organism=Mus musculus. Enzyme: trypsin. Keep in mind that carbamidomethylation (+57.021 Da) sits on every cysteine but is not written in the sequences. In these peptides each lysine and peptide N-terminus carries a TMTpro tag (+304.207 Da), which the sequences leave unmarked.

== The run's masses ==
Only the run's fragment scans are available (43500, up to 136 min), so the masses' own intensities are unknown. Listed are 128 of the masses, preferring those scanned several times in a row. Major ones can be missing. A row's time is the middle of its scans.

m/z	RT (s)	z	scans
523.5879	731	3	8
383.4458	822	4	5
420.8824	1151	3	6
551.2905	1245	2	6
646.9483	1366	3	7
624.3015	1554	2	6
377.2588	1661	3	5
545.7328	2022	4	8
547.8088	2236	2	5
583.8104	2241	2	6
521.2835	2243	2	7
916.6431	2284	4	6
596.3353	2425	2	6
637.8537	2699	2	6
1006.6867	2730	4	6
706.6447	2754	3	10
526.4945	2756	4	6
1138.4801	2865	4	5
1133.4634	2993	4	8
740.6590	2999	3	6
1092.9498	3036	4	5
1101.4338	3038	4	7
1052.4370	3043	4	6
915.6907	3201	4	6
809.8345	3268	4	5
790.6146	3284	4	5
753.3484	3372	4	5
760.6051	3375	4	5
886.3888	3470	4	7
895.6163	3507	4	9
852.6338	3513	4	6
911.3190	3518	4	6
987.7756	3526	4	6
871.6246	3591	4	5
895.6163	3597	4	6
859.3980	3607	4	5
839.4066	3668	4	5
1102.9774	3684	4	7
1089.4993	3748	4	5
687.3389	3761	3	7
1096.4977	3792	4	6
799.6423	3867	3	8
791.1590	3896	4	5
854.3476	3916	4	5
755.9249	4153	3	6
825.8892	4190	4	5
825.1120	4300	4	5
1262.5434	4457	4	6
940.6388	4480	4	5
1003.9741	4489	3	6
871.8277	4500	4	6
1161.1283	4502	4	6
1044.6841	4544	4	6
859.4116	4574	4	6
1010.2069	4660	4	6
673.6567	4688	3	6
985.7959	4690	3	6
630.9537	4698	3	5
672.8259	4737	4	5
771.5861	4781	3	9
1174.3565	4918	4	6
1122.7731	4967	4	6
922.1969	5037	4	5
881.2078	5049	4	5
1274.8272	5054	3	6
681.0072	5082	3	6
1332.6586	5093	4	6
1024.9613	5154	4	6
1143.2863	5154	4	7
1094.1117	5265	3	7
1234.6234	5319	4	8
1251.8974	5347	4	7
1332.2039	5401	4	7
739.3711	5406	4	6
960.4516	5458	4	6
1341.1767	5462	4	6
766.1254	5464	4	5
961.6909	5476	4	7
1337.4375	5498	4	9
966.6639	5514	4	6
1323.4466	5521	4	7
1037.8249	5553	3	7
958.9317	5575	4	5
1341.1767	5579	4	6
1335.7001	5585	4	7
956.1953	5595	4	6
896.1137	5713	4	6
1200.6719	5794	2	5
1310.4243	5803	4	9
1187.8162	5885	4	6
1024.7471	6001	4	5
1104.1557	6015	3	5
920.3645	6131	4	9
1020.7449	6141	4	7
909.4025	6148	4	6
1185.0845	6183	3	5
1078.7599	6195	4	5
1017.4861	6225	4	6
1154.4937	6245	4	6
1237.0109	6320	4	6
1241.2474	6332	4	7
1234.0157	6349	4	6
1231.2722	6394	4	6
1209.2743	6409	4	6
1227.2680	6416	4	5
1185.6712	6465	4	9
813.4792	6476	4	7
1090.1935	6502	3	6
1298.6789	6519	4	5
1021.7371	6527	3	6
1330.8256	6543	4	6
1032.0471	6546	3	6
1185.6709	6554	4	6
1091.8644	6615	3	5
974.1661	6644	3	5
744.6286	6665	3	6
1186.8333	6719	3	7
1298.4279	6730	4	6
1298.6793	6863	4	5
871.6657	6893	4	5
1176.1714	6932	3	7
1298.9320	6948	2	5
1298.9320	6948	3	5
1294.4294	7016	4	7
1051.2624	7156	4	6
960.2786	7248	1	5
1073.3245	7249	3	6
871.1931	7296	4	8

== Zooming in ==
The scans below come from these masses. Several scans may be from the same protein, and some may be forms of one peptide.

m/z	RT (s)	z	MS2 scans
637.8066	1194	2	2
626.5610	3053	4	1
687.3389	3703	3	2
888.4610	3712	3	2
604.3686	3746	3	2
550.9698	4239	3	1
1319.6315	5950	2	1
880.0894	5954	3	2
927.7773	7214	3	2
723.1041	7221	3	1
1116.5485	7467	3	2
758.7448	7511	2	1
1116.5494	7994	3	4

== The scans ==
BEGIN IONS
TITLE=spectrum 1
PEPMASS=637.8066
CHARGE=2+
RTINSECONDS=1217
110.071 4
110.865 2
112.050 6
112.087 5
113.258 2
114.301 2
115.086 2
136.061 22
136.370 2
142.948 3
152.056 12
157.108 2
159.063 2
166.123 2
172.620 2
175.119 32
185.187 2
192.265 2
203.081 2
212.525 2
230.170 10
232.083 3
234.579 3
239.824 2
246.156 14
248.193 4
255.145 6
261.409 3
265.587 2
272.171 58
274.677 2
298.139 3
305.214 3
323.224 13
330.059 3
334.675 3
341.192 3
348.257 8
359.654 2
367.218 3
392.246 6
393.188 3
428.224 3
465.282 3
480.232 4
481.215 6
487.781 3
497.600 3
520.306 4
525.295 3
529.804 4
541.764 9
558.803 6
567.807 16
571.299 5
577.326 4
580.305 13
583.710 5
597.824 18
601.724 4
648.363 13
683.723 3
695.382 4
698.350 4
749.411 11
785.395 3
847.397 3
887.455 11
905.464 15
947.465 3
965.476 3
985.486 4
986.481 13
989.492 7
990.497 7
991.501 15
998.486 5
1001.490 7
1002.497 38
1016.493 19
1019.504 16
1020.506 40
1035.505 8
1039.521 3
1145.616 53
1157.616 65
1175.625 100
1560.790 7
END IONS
Identified fragments:
112.087,imm. R-NH3
157.108,y1-H2O
175.119,y1
255.145,y2-NH3
272.171,y2
305.214,intact tag
341.192,y3-H3PO4
392.246,b1
428.224,y4-H3PO4
520.306,b2
577.326,b3
648.363,b4
749.411,b5
785.395,y8-H3PO4
905.464,b7-H3PO4
Putative IDs:
1. SQGATSS[+79.9663]PR | probable, 95%
Protein: Zinc finger protein 414 (Znf414, Q9DCK4)

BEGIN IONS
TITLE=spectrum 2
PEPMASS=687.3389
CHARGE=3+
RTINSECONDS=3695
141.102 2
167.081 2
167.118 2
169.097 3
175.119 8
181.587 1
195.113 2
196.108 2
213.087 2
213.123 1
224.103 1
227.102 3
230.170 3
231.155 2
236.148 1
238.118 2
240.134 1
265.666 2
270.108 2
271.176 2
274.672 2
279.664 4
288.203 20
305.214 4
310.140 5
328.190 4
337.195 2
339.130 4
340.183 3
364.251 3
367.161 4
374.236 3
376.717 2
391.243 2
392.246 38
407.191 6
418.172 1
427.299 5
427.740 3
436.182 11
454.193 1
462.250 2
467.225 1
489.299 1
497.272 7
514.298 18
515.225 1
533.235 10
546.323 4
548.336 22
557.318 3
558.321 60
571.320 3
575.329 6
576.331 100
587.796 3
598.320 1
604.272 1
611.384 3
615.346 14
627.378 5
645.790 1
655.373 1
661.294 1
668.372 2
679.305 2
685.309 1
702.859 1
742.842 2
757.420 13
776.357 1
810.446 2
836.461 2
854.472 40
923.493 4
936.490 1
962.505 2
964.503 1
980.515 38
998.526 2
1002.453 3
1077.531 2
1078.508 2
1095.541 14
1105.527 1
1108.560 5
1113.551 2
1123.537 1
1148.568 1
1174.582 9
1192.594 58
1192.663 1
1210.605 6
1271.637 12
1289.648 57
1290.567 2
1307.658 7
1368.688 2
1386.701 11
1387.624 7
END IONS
Identified fragments:
141.102,int(PA-CO)
167.118,int(PP-CO)
169.097,int(PA)
175.119,y1
195.113,int(PP)
213.087,int(PD)
227.102,int(PE)
240.134,int(PAA)
270.108,int(PDG)
271.176,y2-NH3
288.203,y2
305.214,intact tag
310.140,int(PPD)
364.251,a1
367.161,int(PPDG)
392.246,b1
407.191,int(PPPD)
427.740,y8^2+
462.250,y9-H3PO4^2+
489.299,b2
497.272,y4-NH3
514.298,y4
548.336,a3
558.321,b3-H2O
576.331,b3
598.320,y5-NH3
615.346,y5
645.790,y12^2+
655.373,b4-H2O
668.372,y6-H2O
685.309,y13-H2O^2+
742.842,y14^2+
757.420,y7
836.461,y8-H2O
854.472,y8
923.493,y9-H3PO4
964.503,b7-H2O
980.515,y10-H3PO4
1095.541,y11-H3PO4
1108.560,b9-H3PO4
1192.594,y12-H3PO4
1289.648,y13-H3PO4
1290.567,y12
1386.701,y14-H3PO4
1387.624,y13
Putative IDs:
1. SPSPPPDGS[+79.9663]PAATPEIR | secure, 99%
Protein: Myc box-dependent-interacting protein 1 (Bin1, O08539)

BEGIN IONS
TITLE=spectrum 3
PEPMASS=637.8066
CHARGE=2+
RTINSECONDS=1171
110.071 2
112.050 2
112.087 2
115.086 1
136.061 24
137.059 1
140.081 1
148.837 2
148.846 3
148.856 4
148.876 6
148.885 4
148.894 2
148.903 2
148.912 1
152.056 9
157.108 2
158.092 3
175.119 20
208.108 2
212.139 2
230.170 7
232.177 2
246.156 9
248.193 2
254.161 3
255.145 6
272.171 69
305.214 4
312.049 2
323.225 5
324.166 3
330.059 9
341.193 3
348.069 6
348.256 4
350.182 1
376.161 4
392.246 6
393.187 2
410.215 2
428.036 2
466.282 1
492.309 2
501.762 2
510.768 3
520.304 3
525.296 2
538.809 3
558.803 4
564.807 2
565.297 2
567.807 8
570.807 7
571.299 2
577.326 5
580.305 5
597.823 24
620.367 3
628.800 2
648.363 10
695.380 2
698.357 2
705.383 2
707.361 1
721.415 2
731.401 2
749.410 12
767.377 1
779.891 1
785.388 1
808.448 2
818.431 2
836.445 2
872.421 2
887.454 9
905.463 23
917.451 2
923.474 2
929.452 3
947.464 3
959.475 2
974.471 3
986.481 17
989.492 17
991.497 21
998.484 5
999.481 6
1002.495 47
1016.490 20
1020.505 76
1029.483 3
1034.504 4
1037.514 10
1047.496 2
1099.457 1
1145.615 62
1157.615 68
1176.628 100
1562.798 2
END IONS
Same precursor as scan 1. Recurring here: that scan's b1, b2, b3, b4, b5, y1 and y2.
Identified fragments:
112.087,imm. R-NH3
157.108,y1-H2O
158.092,y1-NH3
175.119,y1
254.161,y2-H2O
255.145,y2-NH3
272.171,y2
305.214,intact tag
341.193,y3-H3PO4
392.246,b1
492.309,a2
520.304,b2
577.326,b3
620.367,a4
628.800,p-H2O^2+
648.363,b4
721.415,a5
731.401,b5-H2O
749.410,b5
785.388,y8-H3PO4
808.448,a6
818.431,b6-H2O
836.445,b6
905.463,b7-H3PO4
Putative IDs:
1. SQGATSS[+79.9663]PR | secure, 99%
Protein: Zinc finger protein 414 (Znf414, Q9DCK4)

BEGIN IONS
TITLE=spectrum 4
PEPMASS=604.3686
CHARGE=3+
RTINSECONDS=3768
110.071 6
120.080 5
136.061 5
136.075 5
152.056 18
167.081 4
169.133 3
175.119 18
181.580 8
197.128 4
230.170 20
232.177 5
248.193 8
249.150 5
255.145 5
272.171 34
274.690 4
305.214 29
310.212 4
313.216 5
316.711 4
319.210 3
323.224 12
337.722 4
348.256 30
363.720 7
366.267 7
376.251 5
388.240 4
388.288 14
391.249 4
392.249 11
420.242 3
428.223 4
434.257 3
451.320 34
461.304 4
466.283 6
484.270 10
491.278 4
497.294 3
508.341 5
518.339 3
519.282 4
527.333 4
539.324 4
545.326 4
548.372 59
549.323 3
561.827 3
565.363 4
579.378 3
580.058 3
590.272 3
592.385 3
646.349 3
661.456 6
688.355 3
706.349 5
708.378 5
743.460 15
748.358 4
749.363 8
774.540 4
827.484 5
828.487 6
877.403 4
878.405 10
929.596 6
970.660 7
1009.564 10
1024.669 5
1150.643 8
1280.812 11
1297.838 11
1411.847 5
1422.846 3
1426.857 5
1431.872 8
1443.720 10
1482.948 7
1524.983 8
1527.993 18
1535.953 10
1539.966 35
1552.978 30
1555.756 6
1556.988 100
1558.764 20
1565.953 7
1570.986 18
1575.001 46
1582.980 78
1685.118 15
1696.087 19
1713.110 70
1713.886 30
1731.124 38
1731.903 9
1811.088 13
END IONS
Identified fragments:
274.690,y2^2+
305.214,intact tag
337.722,b3^2+
451.320,y1
518.339,b2
519.282,b6^2+
548.372,y2
661.456,y3
743.460,b4-H3PO4
774.540,y4
970.660,y6
1150.643,b7
1811.088,p
Putative IDs:
1. GRRS[+79.9663]PVLLPK | probable, 90%
Protein: Protein bicaudal D homolog 2 (Bicd2, Q921C5)

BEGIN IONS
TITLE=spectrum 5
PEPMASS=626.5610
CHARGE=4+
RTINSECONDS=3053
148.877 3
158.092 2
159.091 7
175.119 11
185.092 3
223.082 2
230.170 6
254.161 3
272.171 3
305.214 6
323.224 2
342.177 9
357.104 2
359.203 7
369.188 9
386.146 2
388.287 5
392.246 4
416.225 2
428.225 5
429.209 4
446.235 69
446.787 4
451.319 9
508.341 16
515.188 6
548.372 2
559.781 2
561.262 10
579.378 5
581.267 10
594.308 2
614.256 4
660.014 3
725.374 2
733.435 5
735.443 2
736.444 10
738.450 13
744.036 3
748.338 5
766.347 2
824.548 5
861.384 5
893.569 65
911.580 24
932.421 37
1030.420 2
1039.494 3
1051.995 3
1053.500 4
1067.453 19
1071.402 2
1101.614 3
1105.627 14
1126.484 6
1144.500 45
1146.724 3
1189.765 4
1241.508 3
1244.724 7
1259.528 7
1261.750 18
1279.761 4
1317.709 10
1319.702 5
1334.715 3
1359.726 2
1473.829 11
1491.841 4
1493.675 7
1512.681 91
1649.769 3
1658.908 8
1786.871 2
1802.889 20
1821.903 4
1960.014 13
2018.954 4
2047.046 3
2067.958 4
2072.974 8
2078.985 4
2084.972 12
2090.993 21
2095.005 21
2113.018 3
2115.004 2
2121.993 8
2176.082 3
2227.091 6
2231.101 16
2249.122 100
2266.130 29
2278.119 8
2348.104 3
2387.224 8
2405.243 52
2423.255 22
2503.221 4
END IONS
Identified fragments:
158.092,y1-NH3
159.091,imm. W
175.119,y1
185.092,int(SP)
254.161,int(PR)
305.214,intact tag
342.177,y3-NH3
359.203,y3
369.188,int(PRD)
392.246,b1
428.225,y4-H2O
429.209,y4-NH3
446.235,y4
561.262,y5
581.267,int(PRDPD)
748.338,y13-NH3^2+
824.548,b2
861.384,y7
893.569,b3-H3PO4
932.421,y8
1030.420,y9-NH3
1126.484,y10-H2O
1144.500,y10
1146.724,b5-H3PO4
1241.508,y11-H2O
1259.528,y11
1261.750,b6-H3PO4
1359.726,b6
1473.829,b8-H3PO4
1512.681,y13
1658.908,b10-H3PO4
1960.014,b12-H3PO4
2047.046,b13-H3PO4
2503.221,p
Putative IDs:
1. SKS[+79.9663]PRDPDANWDSPSR | secure, 99%
Protein: AF4/FMR2 family member 4 (Aff4, Q9ESC8)

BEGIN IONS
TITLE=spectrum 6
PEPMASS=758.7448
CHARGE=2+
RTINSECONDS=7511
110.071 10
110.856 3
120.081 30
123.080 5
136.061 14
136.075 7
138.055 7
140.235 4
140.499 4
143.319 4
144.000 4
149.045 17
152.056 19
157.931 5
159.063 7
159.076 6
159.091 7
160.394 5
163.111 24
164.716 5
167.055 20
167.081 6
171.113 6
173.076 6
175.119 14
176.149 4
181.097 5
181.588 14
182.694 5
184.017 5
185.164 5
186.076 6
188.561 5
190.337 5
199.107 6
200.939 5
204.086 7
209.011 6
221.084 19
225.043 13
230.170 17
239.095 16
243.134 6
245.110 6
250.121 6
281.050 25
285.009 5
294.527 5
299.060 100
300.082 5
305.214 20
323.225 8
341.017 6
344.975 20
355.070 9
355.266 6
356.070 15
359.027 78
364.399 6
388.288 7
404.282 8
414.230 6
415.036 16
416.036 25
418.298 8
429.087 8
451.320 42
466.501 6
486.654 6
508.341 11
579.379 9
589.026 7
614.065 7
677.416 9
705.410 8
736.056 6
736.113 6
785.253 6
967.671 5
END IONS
Identified fragments: no assignments
Putative IDs: none found

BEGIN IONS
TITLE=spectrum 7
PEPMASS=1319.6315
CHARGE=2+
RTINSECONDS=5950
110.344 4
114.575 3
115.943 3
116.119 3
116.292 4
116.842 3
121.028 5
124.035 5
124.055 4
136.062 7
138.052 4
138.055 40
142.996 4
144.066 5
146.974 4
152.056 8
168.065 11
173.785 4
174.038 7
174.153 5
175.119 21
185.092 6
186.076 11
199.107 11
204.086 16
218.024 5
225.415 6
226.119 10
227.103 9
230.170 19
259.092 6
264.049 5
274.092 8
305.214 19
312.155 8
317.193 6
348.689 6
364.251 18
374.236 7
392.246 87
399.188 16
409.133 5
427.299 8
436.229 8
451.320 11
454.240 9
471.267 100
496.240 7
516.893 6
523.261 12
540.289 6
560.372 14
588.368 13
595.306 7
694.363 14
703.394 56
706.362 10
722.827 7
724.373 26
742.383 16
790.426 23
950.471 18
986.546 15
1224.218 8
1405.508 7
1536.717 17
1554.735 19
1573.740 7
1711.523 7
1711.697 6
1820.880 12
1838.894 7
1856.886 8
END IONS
Identified fragments:
175.119,y1
185.092,int(SP)
199.107,int(PE-CO)
226.119,int(PGA)
227.103,int(PE)
305.214,intact tag
312.155,int(PVD)
317.193,y3
364.251,a1
392.246,b1
399.188,int(PVDS)
454.240,y5-NH3
471.267,y5
496.240,int(PVDSP)
540.289,y6-H3PO4
560.372,a3
588.368,b3
595.306,int(PVDSPV)
703.394,b4
724.373,y8-H3PO4
790.426,b5
950.471,y10-H3PO4
986.546,b7
1554.735,y16-H3PO4
Putative IDs:
1. SPVDSPVPASMFAPEPSS[+79.9663]PGAAR | probable, 95%
Protein: GTP-binding protein 1 (Gtpbp1, O08582)

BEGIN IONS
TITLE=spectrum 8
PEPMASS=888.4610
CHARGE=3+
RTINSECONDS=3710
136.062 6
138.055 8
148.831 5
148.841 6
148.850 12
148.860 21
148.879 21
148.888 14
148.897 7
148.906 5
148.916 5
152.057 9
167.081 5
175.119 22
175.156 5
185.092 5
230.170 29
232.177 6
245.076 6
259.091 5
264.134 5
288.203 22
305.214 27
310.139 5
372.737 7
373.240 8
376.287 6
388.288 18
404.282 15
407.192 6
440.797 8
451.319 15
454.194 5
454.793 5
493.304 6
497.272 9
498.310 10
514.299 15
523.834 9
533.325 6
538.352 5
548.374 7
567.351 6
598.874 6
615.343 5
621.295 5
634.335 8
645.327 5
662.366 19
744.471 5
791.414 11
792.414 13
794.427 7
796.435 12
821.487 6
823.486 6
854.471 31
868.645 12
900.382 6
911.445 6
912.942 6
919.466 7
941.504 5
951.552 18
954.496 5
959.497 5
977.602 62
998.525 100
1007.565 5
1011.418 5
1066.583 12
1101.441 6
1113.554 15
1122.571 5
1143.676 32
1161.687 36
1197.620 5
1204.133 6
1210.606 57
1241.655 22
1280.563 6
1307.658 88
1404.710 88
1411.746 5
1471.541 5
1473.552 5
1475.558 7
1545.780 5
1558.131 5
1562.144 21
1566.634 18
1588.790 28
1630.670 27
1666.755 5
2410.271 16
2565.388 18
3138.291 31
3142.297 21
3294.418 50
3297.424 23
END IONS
Compared with scan 2, this peptide measures about 603.37 Da heavier. Shared peaks include that scan's y1, y2, y4, y5 and y8.
Identified fragments:
167.081,int(PS-H2O)
175.119,y1
185.092,int(PS)
288.203,y2
305.214,intact tag
310.139,int(PPD)
407.192,int(PPPD)
454.194,int(PPDGS)
454.793,b3^2+
497.272,y4-NH3
514.299,y4
615.343,y5
645.327,y13-H2O^2+
854.471,y8
941.504,y9
977.602,b4-H3PO4
998.525,y10
1113.554,y11
1161.687,b6-H3PO4
1210.606,y12
1241.655,b6-H2O
1307.658,y13
1404.710,y14
1588.790,y16
Putative IDs:
1. GNKS[+79.9663]PSPPPDGSPAATPEIR | favoured, 75%
2. GNKSPS[+79.9663]PPPDGSPAATPEIR | outside chance, 20%
Protein: Myc box-dependent-interacting protein 1 (Bin1, O08539)

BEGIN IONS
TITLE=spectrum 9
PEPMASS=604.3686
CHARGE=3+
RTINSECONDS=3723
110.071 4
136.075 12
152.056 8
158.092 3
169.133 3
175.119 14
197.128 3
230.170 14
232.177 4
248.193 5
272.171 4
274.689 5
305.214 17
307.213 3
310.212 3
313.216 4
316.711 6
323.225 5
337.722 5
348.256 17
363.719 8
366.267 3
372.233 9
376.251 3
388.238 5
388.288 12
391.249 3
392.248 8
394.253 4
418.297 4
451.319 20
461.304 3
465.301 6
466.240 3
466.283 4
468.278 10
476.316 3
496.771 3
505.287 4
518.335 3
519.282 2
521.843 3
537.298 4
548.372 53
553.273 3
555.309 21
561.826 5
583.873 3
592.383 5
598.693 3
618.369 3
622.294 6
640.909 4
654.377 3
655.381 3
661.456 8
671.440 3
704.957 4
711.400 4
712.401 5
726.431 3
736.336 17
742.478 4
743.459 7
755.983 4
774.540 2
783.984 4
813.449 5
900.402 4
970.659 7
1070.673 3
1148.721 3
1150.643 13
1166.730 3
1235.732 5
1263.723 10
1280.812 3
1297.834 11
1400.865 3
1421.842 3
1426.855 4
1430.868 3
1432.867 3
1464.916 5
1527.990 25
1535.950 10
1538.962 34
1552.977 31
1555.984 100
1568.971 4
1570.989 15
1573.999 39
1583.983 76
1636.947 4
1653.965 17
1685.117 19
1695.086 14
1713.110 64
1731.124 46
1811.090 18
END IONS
The same precursor as scan 4. Recurring here: that scan's b6^2+, b7, y1, y2, y2^2+, y3, y4 and y6.
Identified fragments:
274.689,y2^2+
305.214,intact tag
337.722,b3^2+
372.233,b4-H3PO4^2+
451.319,y1
518.335,b2
519.282,b6^2+
548.372,y2
598.693,p-NH3^3+
661.456,y3
743.459,b4-H3PO4
774.540,y4
970.659,y6
1150.643,b7
1235.732,a8
1263.723,b8
1811.090,p
Putative IDs:
1. GRRS[+79.9663]PVLLPK | probable, 90%
Protein: Protein bicaudal D homolog 2 (Bicd2, Q921C5)

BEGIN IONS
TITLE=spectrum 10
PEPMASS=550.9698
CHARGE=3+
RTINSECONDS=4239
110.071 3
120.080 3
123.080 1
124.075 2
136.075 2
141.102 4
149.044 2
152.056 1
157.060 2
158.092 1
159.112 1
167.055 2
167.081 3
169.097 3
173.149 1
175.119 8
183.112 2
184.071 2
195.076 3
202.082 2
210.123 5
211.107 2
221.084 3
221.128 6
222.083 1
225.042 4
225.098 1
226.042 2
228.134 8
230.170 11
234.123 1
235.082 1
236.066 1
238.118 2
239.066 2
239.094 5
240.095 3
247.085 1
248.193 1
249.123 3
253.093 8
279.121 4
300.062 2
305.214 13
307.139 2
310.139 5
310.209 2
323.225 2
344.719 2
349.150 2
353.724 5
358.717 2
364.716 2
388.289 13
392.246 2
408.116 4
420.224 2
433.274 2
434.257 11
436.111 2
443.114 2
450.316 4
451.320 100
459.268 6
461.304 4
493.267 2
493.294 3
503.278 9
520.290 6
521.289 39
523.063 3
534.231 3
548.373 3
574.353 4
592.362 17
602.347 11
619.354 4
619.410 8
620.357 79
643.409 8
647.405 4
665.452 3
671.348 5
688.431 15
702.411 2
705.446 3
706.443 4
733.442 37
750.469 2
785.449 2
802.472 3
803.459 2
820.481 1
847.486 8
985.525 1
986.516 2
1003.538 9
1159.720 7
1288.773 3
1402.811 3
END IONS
Identified fragments:
184.071,int(NS-H2O)
202.082,int(NS)
228.134,int(LN)
305.214,intact tag
310.209,y3-H3PO4^2+
353.724,y4-H3PO4^2+
434.257,b1
451.320,y1
493.294,a2
503.278,b2-H2O
521.289,b2
592.362,a3
602.347,b3-H2O
619.410,y3-H3PO4
620.357,b3
705.446,a4
706.443,y4-H3PO4
733.442,b4
820.481,y5-H3PO4
847.486,b5
1003.538,b7-H3PO4
Putative IDs:
1. ESVLNSS[+79.9663]VK | probable, 95%
Protein: CAP-Gly domain-containing linker protein 2 (Clip2, Q9Z0H8)

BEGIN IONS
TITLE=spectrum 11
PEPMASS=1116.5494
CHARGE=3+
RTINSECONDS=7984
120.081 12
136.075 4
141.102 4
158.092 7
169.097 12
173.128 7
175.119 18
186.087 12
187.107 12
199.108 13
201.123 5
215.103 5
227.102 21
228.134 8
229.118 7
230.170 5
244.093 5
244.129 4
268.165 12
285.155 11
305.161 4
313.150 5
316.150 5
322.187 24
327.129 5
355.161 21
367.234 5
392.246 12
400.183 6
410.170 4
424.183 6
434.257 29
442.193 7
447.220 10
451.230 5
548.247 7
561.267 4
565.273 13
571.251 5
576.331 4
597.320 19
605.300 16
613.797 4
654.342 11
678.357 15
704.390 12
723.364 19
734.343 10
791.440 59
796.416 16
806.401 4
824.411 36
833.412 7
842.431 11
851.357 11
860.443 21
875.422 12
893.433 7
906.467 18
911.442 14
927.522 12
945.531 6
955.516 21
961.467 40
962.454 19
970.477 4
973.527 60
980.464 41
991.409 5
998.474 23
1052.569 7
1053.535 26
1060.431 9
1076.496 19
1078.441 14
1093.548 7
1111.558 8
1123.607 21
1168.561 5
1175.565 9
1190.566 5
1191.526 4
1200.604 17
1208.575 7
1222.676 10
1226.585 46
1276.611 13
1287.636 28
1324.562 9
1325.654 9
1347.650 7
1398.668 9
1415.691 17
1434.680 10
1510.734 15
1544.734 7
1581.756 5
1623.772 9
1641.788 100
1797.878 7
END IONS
Identified fragments:
120.081,imm. F
158.092,y1-NH3
175.119,y1
228.134,int(GAV)
244.093,int(N[+0.9840]GA)
268.165,int(PAV)
313.150,int(PSQ)
316.150,int(TVN[+0.9840])
367.234,int(PAVV)
392.246,b1
576.331,b3
605.300,y7
704.390,b4
734.343,y8
833.412,y9
860.443,b6-H3PO4
961.467,y11
973.527,b7-H3PO4
1076.496,y12
1168.561,b8
1175.565,y13
1276.611,y14
1347.650,y15
1434.680,y16
1581.756,y17
Putative IDs:
1. SPSQS[+79.9663]SLPAVVVETFSATVN[+0.9840]GAVEGSAGTGR | probable, 90%
Protein: a variant or close relative of Myc box-dependent-interacting protein 1 (Bin1, O08539)

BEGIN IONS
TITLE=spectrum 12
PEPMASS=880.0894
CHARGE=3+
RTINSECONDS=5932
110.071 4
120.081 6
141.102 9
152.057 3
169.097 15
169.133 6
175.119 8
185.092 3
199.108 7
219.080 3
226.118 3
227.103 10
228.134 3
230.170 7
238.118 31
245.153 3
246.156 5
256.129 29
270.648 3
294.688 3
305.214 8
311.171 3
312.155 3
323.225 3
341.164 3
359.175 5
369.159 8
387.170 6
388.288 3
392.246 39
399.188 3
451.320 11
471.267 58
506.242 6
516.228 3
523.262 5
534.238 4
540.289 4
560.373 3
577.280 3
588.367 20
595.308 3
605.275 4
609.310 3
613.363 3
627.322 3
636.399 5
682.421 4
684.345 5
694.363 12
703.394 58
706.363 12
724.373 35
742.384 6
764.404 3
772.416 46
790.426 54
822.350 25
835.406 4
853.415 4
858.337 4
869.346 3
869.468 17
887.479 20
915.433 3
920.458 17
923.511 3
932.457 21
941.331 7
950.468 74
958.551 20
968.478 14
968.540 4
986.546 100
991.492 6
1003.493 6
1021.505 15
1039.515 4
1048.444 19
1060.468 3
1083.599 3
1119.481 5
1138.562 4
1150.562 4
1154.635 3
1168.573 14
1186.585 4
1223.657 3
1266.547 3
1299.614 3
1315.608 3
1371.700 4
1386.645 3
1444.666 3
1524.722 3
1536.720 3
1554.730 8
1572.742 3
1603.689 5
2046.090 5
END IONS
Same neutral mass as scan 7, in a different charge state and at about the same time. The peaks in common include scan 7's b1, b3, b4, b5, b7, y1 and y5.
Identified fragments:
120.081,imm. F
141.102,int(PA-CO)
169.097,int(PA)
175.119,y1
185.092,int(SP)
199.108,int(PE-CO)
219.080,int(SM)
226.118,int(PGA)
227.103,int(PE)
238.118,int(PAS-H2O)
246.156,y2
256.129,int(PAS)
270.648,y6-H3PO4^2+
305.214,intact tag
312.155,int(PVD)
387.170,int(PASM)
392.246,b1
399.188,int(PVDS)
471.267,y5
534.238,int(PASMF)
540.289,y6-H3PO4
560.373,a3
588.367,b3
595.308,int(PVDSPV)
605.275,int(PASMFA)
627.322,y7-H3PO4
703.394,b4
724.373,y8-H3PO4
772.416,b5-H2O
790.426,b5
822.350,y8
853.415,y9-H3PO4
869.468,b6-H2O
887.479,b6
950.468,y10-H3PO4
958.551,a7
968.540,b7-H2O
986.546,b7
1021.505,y11-H3PO4
1048.444,y10
1083.599,b8
1119.481,y11
1154.635,b9
1168.573,y12-H3PO4
1223.657,b10-H2O
1266.547,y12
1299.614,y13-H3PO4
1386.645,y14-H3PO4
1554.730,y16-H3PO4
Putative IDs:
1. SPVDSPVPASMFAPEPSS[+79.9663]PGAAR | secure, 98%
Protein: GTP-binding protein 1 (Gtpbp1, O08582)

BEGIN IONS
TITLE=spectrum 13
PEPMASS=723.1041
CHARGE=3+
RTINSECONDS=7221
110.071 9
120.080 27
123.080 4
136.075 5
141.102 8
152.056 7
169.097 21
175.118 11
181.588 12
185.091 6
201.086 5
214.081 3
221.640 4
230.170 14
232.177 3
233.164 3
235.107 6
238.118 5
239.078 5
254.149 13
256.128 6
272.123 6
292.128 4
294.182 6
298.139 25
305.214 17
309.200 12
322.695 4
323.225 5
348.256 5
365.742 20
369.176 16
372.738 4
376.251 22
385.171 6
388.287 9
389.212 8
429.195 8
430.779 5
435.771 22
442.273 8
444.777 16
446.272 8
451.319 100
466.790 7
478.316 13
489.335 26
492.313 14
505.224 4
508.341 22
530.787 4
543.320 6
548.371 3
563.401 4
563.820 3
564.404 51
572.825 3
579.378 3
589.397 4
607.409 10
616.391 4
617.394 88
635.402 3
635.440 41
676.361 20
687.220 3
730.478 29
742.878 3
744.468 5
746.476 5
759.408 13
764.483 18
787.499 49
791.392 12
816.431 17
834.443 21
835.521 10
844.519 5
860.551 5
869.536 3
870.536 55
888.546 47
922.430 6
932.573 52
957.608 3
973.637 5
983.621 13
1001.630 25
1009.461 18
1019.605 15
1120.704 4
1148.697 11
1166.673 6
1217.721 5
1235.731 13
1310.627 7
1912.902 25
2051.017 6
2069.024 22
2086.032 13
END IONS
Identified fragments:
120.080,imm. F
141.102,int(PA-CO)
169.097,int(PA)
185.091,int(SP)
201.086,int(AE)
235.107,int(FS)
238.118,int(SPA-H2O)
256.128,int(SPA)
272.123,int(AEA)
298.139,int(PAE)
305.214,intact tag
348.256,a1
369.176,int(PAEA)
376.251,b1
385.171,int(SPAE)
451.319,y1
466.790,y6^2+
489.335,b2
564.404,y2
589.397,a3
617.394,b3
635.440,y3
730.478,b4
746.476,y4-H2O
764.483,y4
787.499,b5
835.521,y5
860.551,a6
870.536,b6-H2O
888.546,b6
932.573,y6
973.637,a7
983.621,b7-H2O
1001.630,b7
1019.605,y7
1120.704,a8
1148.697,b8
1166.673,y8
1217.721,b9-H2O
1235.731,b9
Putative IDs:
1. ALQLGTLFSPAEALK | secure, 99%
Protein: Enoyl-CoA delta isomerase 1, mitochondrial (Eci1, P42125)

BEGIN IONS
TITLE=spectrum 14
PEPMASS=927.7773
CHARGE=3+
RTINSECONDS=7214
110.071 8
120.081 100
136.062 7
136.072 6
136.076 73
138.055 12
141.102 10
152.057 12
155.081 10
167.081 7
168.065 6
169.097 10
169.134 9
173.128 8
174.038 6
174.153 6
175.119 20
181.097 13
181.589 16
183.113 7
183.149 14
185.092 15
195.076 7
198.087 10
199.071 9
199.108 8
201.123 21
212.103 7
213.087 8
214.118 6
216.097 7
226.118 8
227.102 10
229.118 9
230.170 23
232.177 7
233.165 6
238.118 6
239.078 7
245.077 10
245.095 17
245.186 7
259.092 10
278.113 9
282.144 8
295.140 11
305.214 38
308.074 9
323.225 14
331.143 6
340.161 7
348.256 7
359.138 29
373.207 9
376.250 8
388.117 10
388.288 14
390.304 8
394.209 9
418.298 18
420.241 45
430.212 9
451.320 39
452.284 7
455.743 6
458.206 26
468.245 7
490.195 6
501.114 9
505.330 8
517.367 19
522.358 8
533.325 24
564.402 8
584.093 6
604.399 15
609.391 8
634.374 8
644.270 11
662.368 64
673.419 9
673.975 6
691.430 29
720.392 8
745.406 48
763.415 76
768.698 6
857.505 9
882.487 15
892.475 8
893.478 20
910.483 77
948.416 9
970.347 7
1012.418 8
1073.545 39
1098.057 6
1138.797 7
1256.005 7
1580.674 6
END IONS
Identified fragments:
120.081,imm. F
136.076,imm. Y
245.186,y2
305.214,intact tag
359.138,int(PM[+15.9949]N)
420.241,b1
458.206,int(PM[+15.9949]NV)
505.330,a2
533.325,b2
634.374,a3
644.270,int(PM[+15.9949]NVAD)
662.368,b3
745.406,b4-H2O
763.415,b4
882.487,a5
892.475,b5-H2O
910.483,b5
1073.545,b6
Putative IDs:
1. DIETFYNTTVEEM[+15.9949]PM[+15.9949]NVADLI | probable, 90%
Protein: Eukaryotic initiation factor 4A-II (Eif4a2, P10630)

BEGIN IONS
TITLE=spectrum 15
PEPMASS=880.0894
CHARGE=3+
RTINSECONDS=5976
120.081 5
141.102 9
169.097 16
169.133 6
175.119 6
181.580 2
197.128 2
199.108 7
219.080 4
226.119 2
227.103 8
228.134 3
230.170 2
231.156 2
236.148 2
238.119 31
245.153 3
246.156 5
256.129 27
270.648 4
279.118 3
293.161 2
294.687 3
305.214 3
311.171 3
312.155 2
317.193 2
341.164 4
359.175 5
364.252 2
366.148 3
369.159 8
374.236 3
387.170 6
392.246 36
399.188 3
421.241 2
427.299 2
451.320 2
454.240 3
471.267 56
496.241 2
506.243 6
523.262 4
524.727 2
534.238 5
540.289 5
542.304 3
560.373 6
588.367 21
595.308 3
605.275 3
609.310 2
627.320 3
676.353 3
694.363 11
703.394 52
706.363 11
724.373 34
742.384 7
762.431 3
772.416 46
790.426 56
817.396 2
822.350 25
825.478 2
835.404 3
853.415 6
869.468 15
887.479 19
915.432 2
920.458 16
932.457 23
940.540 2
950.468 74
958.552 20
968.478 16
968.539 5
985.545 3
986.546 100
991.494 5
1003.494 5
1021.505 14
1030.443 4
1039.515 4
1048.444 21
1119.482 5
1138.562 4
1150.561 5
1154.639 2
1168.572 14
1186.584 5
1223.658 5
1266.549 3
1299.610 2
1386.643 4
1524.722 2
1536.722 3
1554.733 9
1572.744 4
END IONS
Same precursor as scan 12. The peaks in common include that scan's b9, y1, y2, y5, y8, y10, y11 and y12.
Identified fragments:
120.081,imm. F
141.102,int(PA-CO)
169.097,int(PA)
169.133,int(PV-CO)
175.119,y1
197.128,int(PV)
199.108,int(PE-CO)
219.080,int(SM)
226.119,int(PGA)
227.103,int(PE)
238.119,int(PAS-H2O)
246.156,y2
256.129,int(PAS)
270.648,y6-H3PO4^2+
279.118,int(MF)
305.214,intact tag
312.155,int(PVD)
317.193,y3
364.252,a1
366.148,int(SMF)
387.170,int(PASM)
392.246,b1
399.188,int(PVDS)
454.240,y5-NH3
471.267,y5
496.241,int(PVDSP)
524.727,y10^2+
534.238,int(PASMF)
540.289,y6-H3PO4
560.373,a3
588.367,b3
595.308,int(PVDSPV)
605.275,int(PASMFA)
627.320,y7-H3PO4
703.394,b4
724.373,y8-H3PO4
762.431,a5
772.416,b5-H2O
790.426,b5
822.350,y8
853.415,y9-H3PO4
869.468,b6-H2O
887.479,b6
950.468,y10-H3PO4
958.552,a7
968.539,b7-H2O
986.546,b7
1021.505,y11-H3PO4
1030.443,y10-H2O
1048.444,y10
1119.482,y11
1154.639,b9
1168.572,y12-H3PO4
1223.658,b10-H2O
1266.549,y12
1299.610,y13-H3PO4
1386.643,y14-H3PO4
1554.733,y16-H3PO4
Putative IDs:
1. SPVDSPVPASMFAPEPSS[+79.9663]PGAAR | secure, 98%
Protein: GTP-binding protein 1 (Gtpbp1, O08582)

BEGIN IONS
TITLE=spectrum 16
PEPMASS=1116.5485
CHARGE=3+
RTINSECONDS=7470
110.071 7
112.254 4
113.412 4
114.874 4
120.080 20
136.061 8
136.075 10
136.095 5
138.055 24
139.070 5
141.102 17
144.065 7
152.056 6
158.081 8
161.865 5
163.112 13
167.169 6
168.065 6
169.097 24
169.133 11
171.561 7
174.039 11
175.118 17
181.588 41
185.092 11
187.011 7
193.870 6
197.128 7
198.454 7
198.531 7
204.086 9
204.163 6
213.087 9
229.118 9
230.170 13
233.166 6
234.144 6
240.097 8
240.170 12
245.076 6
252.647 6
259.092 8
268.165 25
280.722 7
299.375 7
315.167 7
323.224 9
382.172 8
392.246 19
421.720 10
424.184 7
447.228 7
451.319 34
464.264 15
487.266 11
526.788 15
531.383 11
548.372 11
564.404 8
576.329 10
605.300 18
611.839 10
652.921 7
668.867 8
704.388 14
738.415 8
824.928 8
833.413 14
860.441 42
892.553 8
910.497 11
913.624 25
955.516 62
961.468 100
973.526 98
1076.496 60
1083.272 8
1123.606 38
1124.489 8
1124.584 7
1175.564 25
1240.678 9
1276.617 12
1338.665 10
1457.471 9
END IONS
Same precursor as scan 11, but 9 min earlier. Recurring here: that scan's b4, y1, y7, y9, y11, y12, y13 and y14.
Identified fragments:
120.080,imm. F
175.118,y1
268.165,int(PAV)
392.246,b1
576.329,b3
605.300,y7
704.388,b4
833.413,y9
860.441,b6-H3PO4
961.468,y11
973.526,b7-H3PO4
1076.496,y12
1175.564,y13
1240.678,b10-H3PO4
1276.617,y14
1338.665,b10
Putative IDs:
1. SPSQS[+79.9663]SLPAVVVETFSATVN[+0.9840]GAVEGSAGTGR | probable, 90%
Protein: a variant or close relative of Myc box-dependent-interacting protein 1 (Bin1, O08539)

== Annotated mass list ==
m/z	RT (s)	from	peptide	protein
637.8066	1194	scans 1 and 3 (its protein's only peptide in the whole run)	SQGATSS[+79.9663]PR	Znf414 (rests on one peptide)
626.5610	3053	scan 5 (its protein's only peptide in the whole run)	SKS[+79.9663]PRDPDANWDSPSR	Aff4 (rests on one peptide)
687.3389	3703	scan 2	SPSPPPDGS[+79.9663]PAATPEIR	Bin1
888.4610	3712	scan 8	GNKS[+79.9663]PSPPPDGSPAATPEIR (site uncertain)	Bin1
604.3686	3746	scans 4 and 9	GRRS[+79.9663]PVLLPK	Bicd2
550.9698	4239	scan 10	ESVLNSS[+79.9663]VK	Clip2
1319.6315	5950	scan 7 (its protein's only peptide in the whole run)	SPVDSPVPASMFAPEPSS[+79.9663]PGAAR	Gtpbp1 (rests on one peptide)
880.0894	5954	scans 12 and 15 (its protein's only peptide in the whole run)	SPVDSPVPASMFAPEPSS[+79.9663]PGAAR	Gtpbp1 (rests on one peptide)
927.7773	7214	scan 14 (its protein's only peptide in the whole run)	DIETFYNTTVEEM[+15.9949]PM[+15.9949]NVADLI	Eif4a2 (rests on one peptide)
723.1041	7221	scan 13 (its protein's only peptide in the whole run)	ALQLGTLFSPAEALK	Eci1 (rests on one peptide)
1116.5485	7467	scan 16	SPSQS[+79.9663]SLPAVVVETFSATVN[+0.9840]GAVEGSAGTGR	a variant or close relative of Bin1
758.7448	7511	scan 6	unassigned	-
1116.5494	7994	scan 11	SPSQS[+79.9663]SLPAVVVETFSATVN[+0.9840]GAVEGSAGTGR	a variant or close relative of Bin1

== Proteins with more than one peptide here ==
- Scans 2, 8, 11 and 16: 3 peptides of Myc box-dependent-interacting protein 1 (Bin1, O08539) or of its close relatives.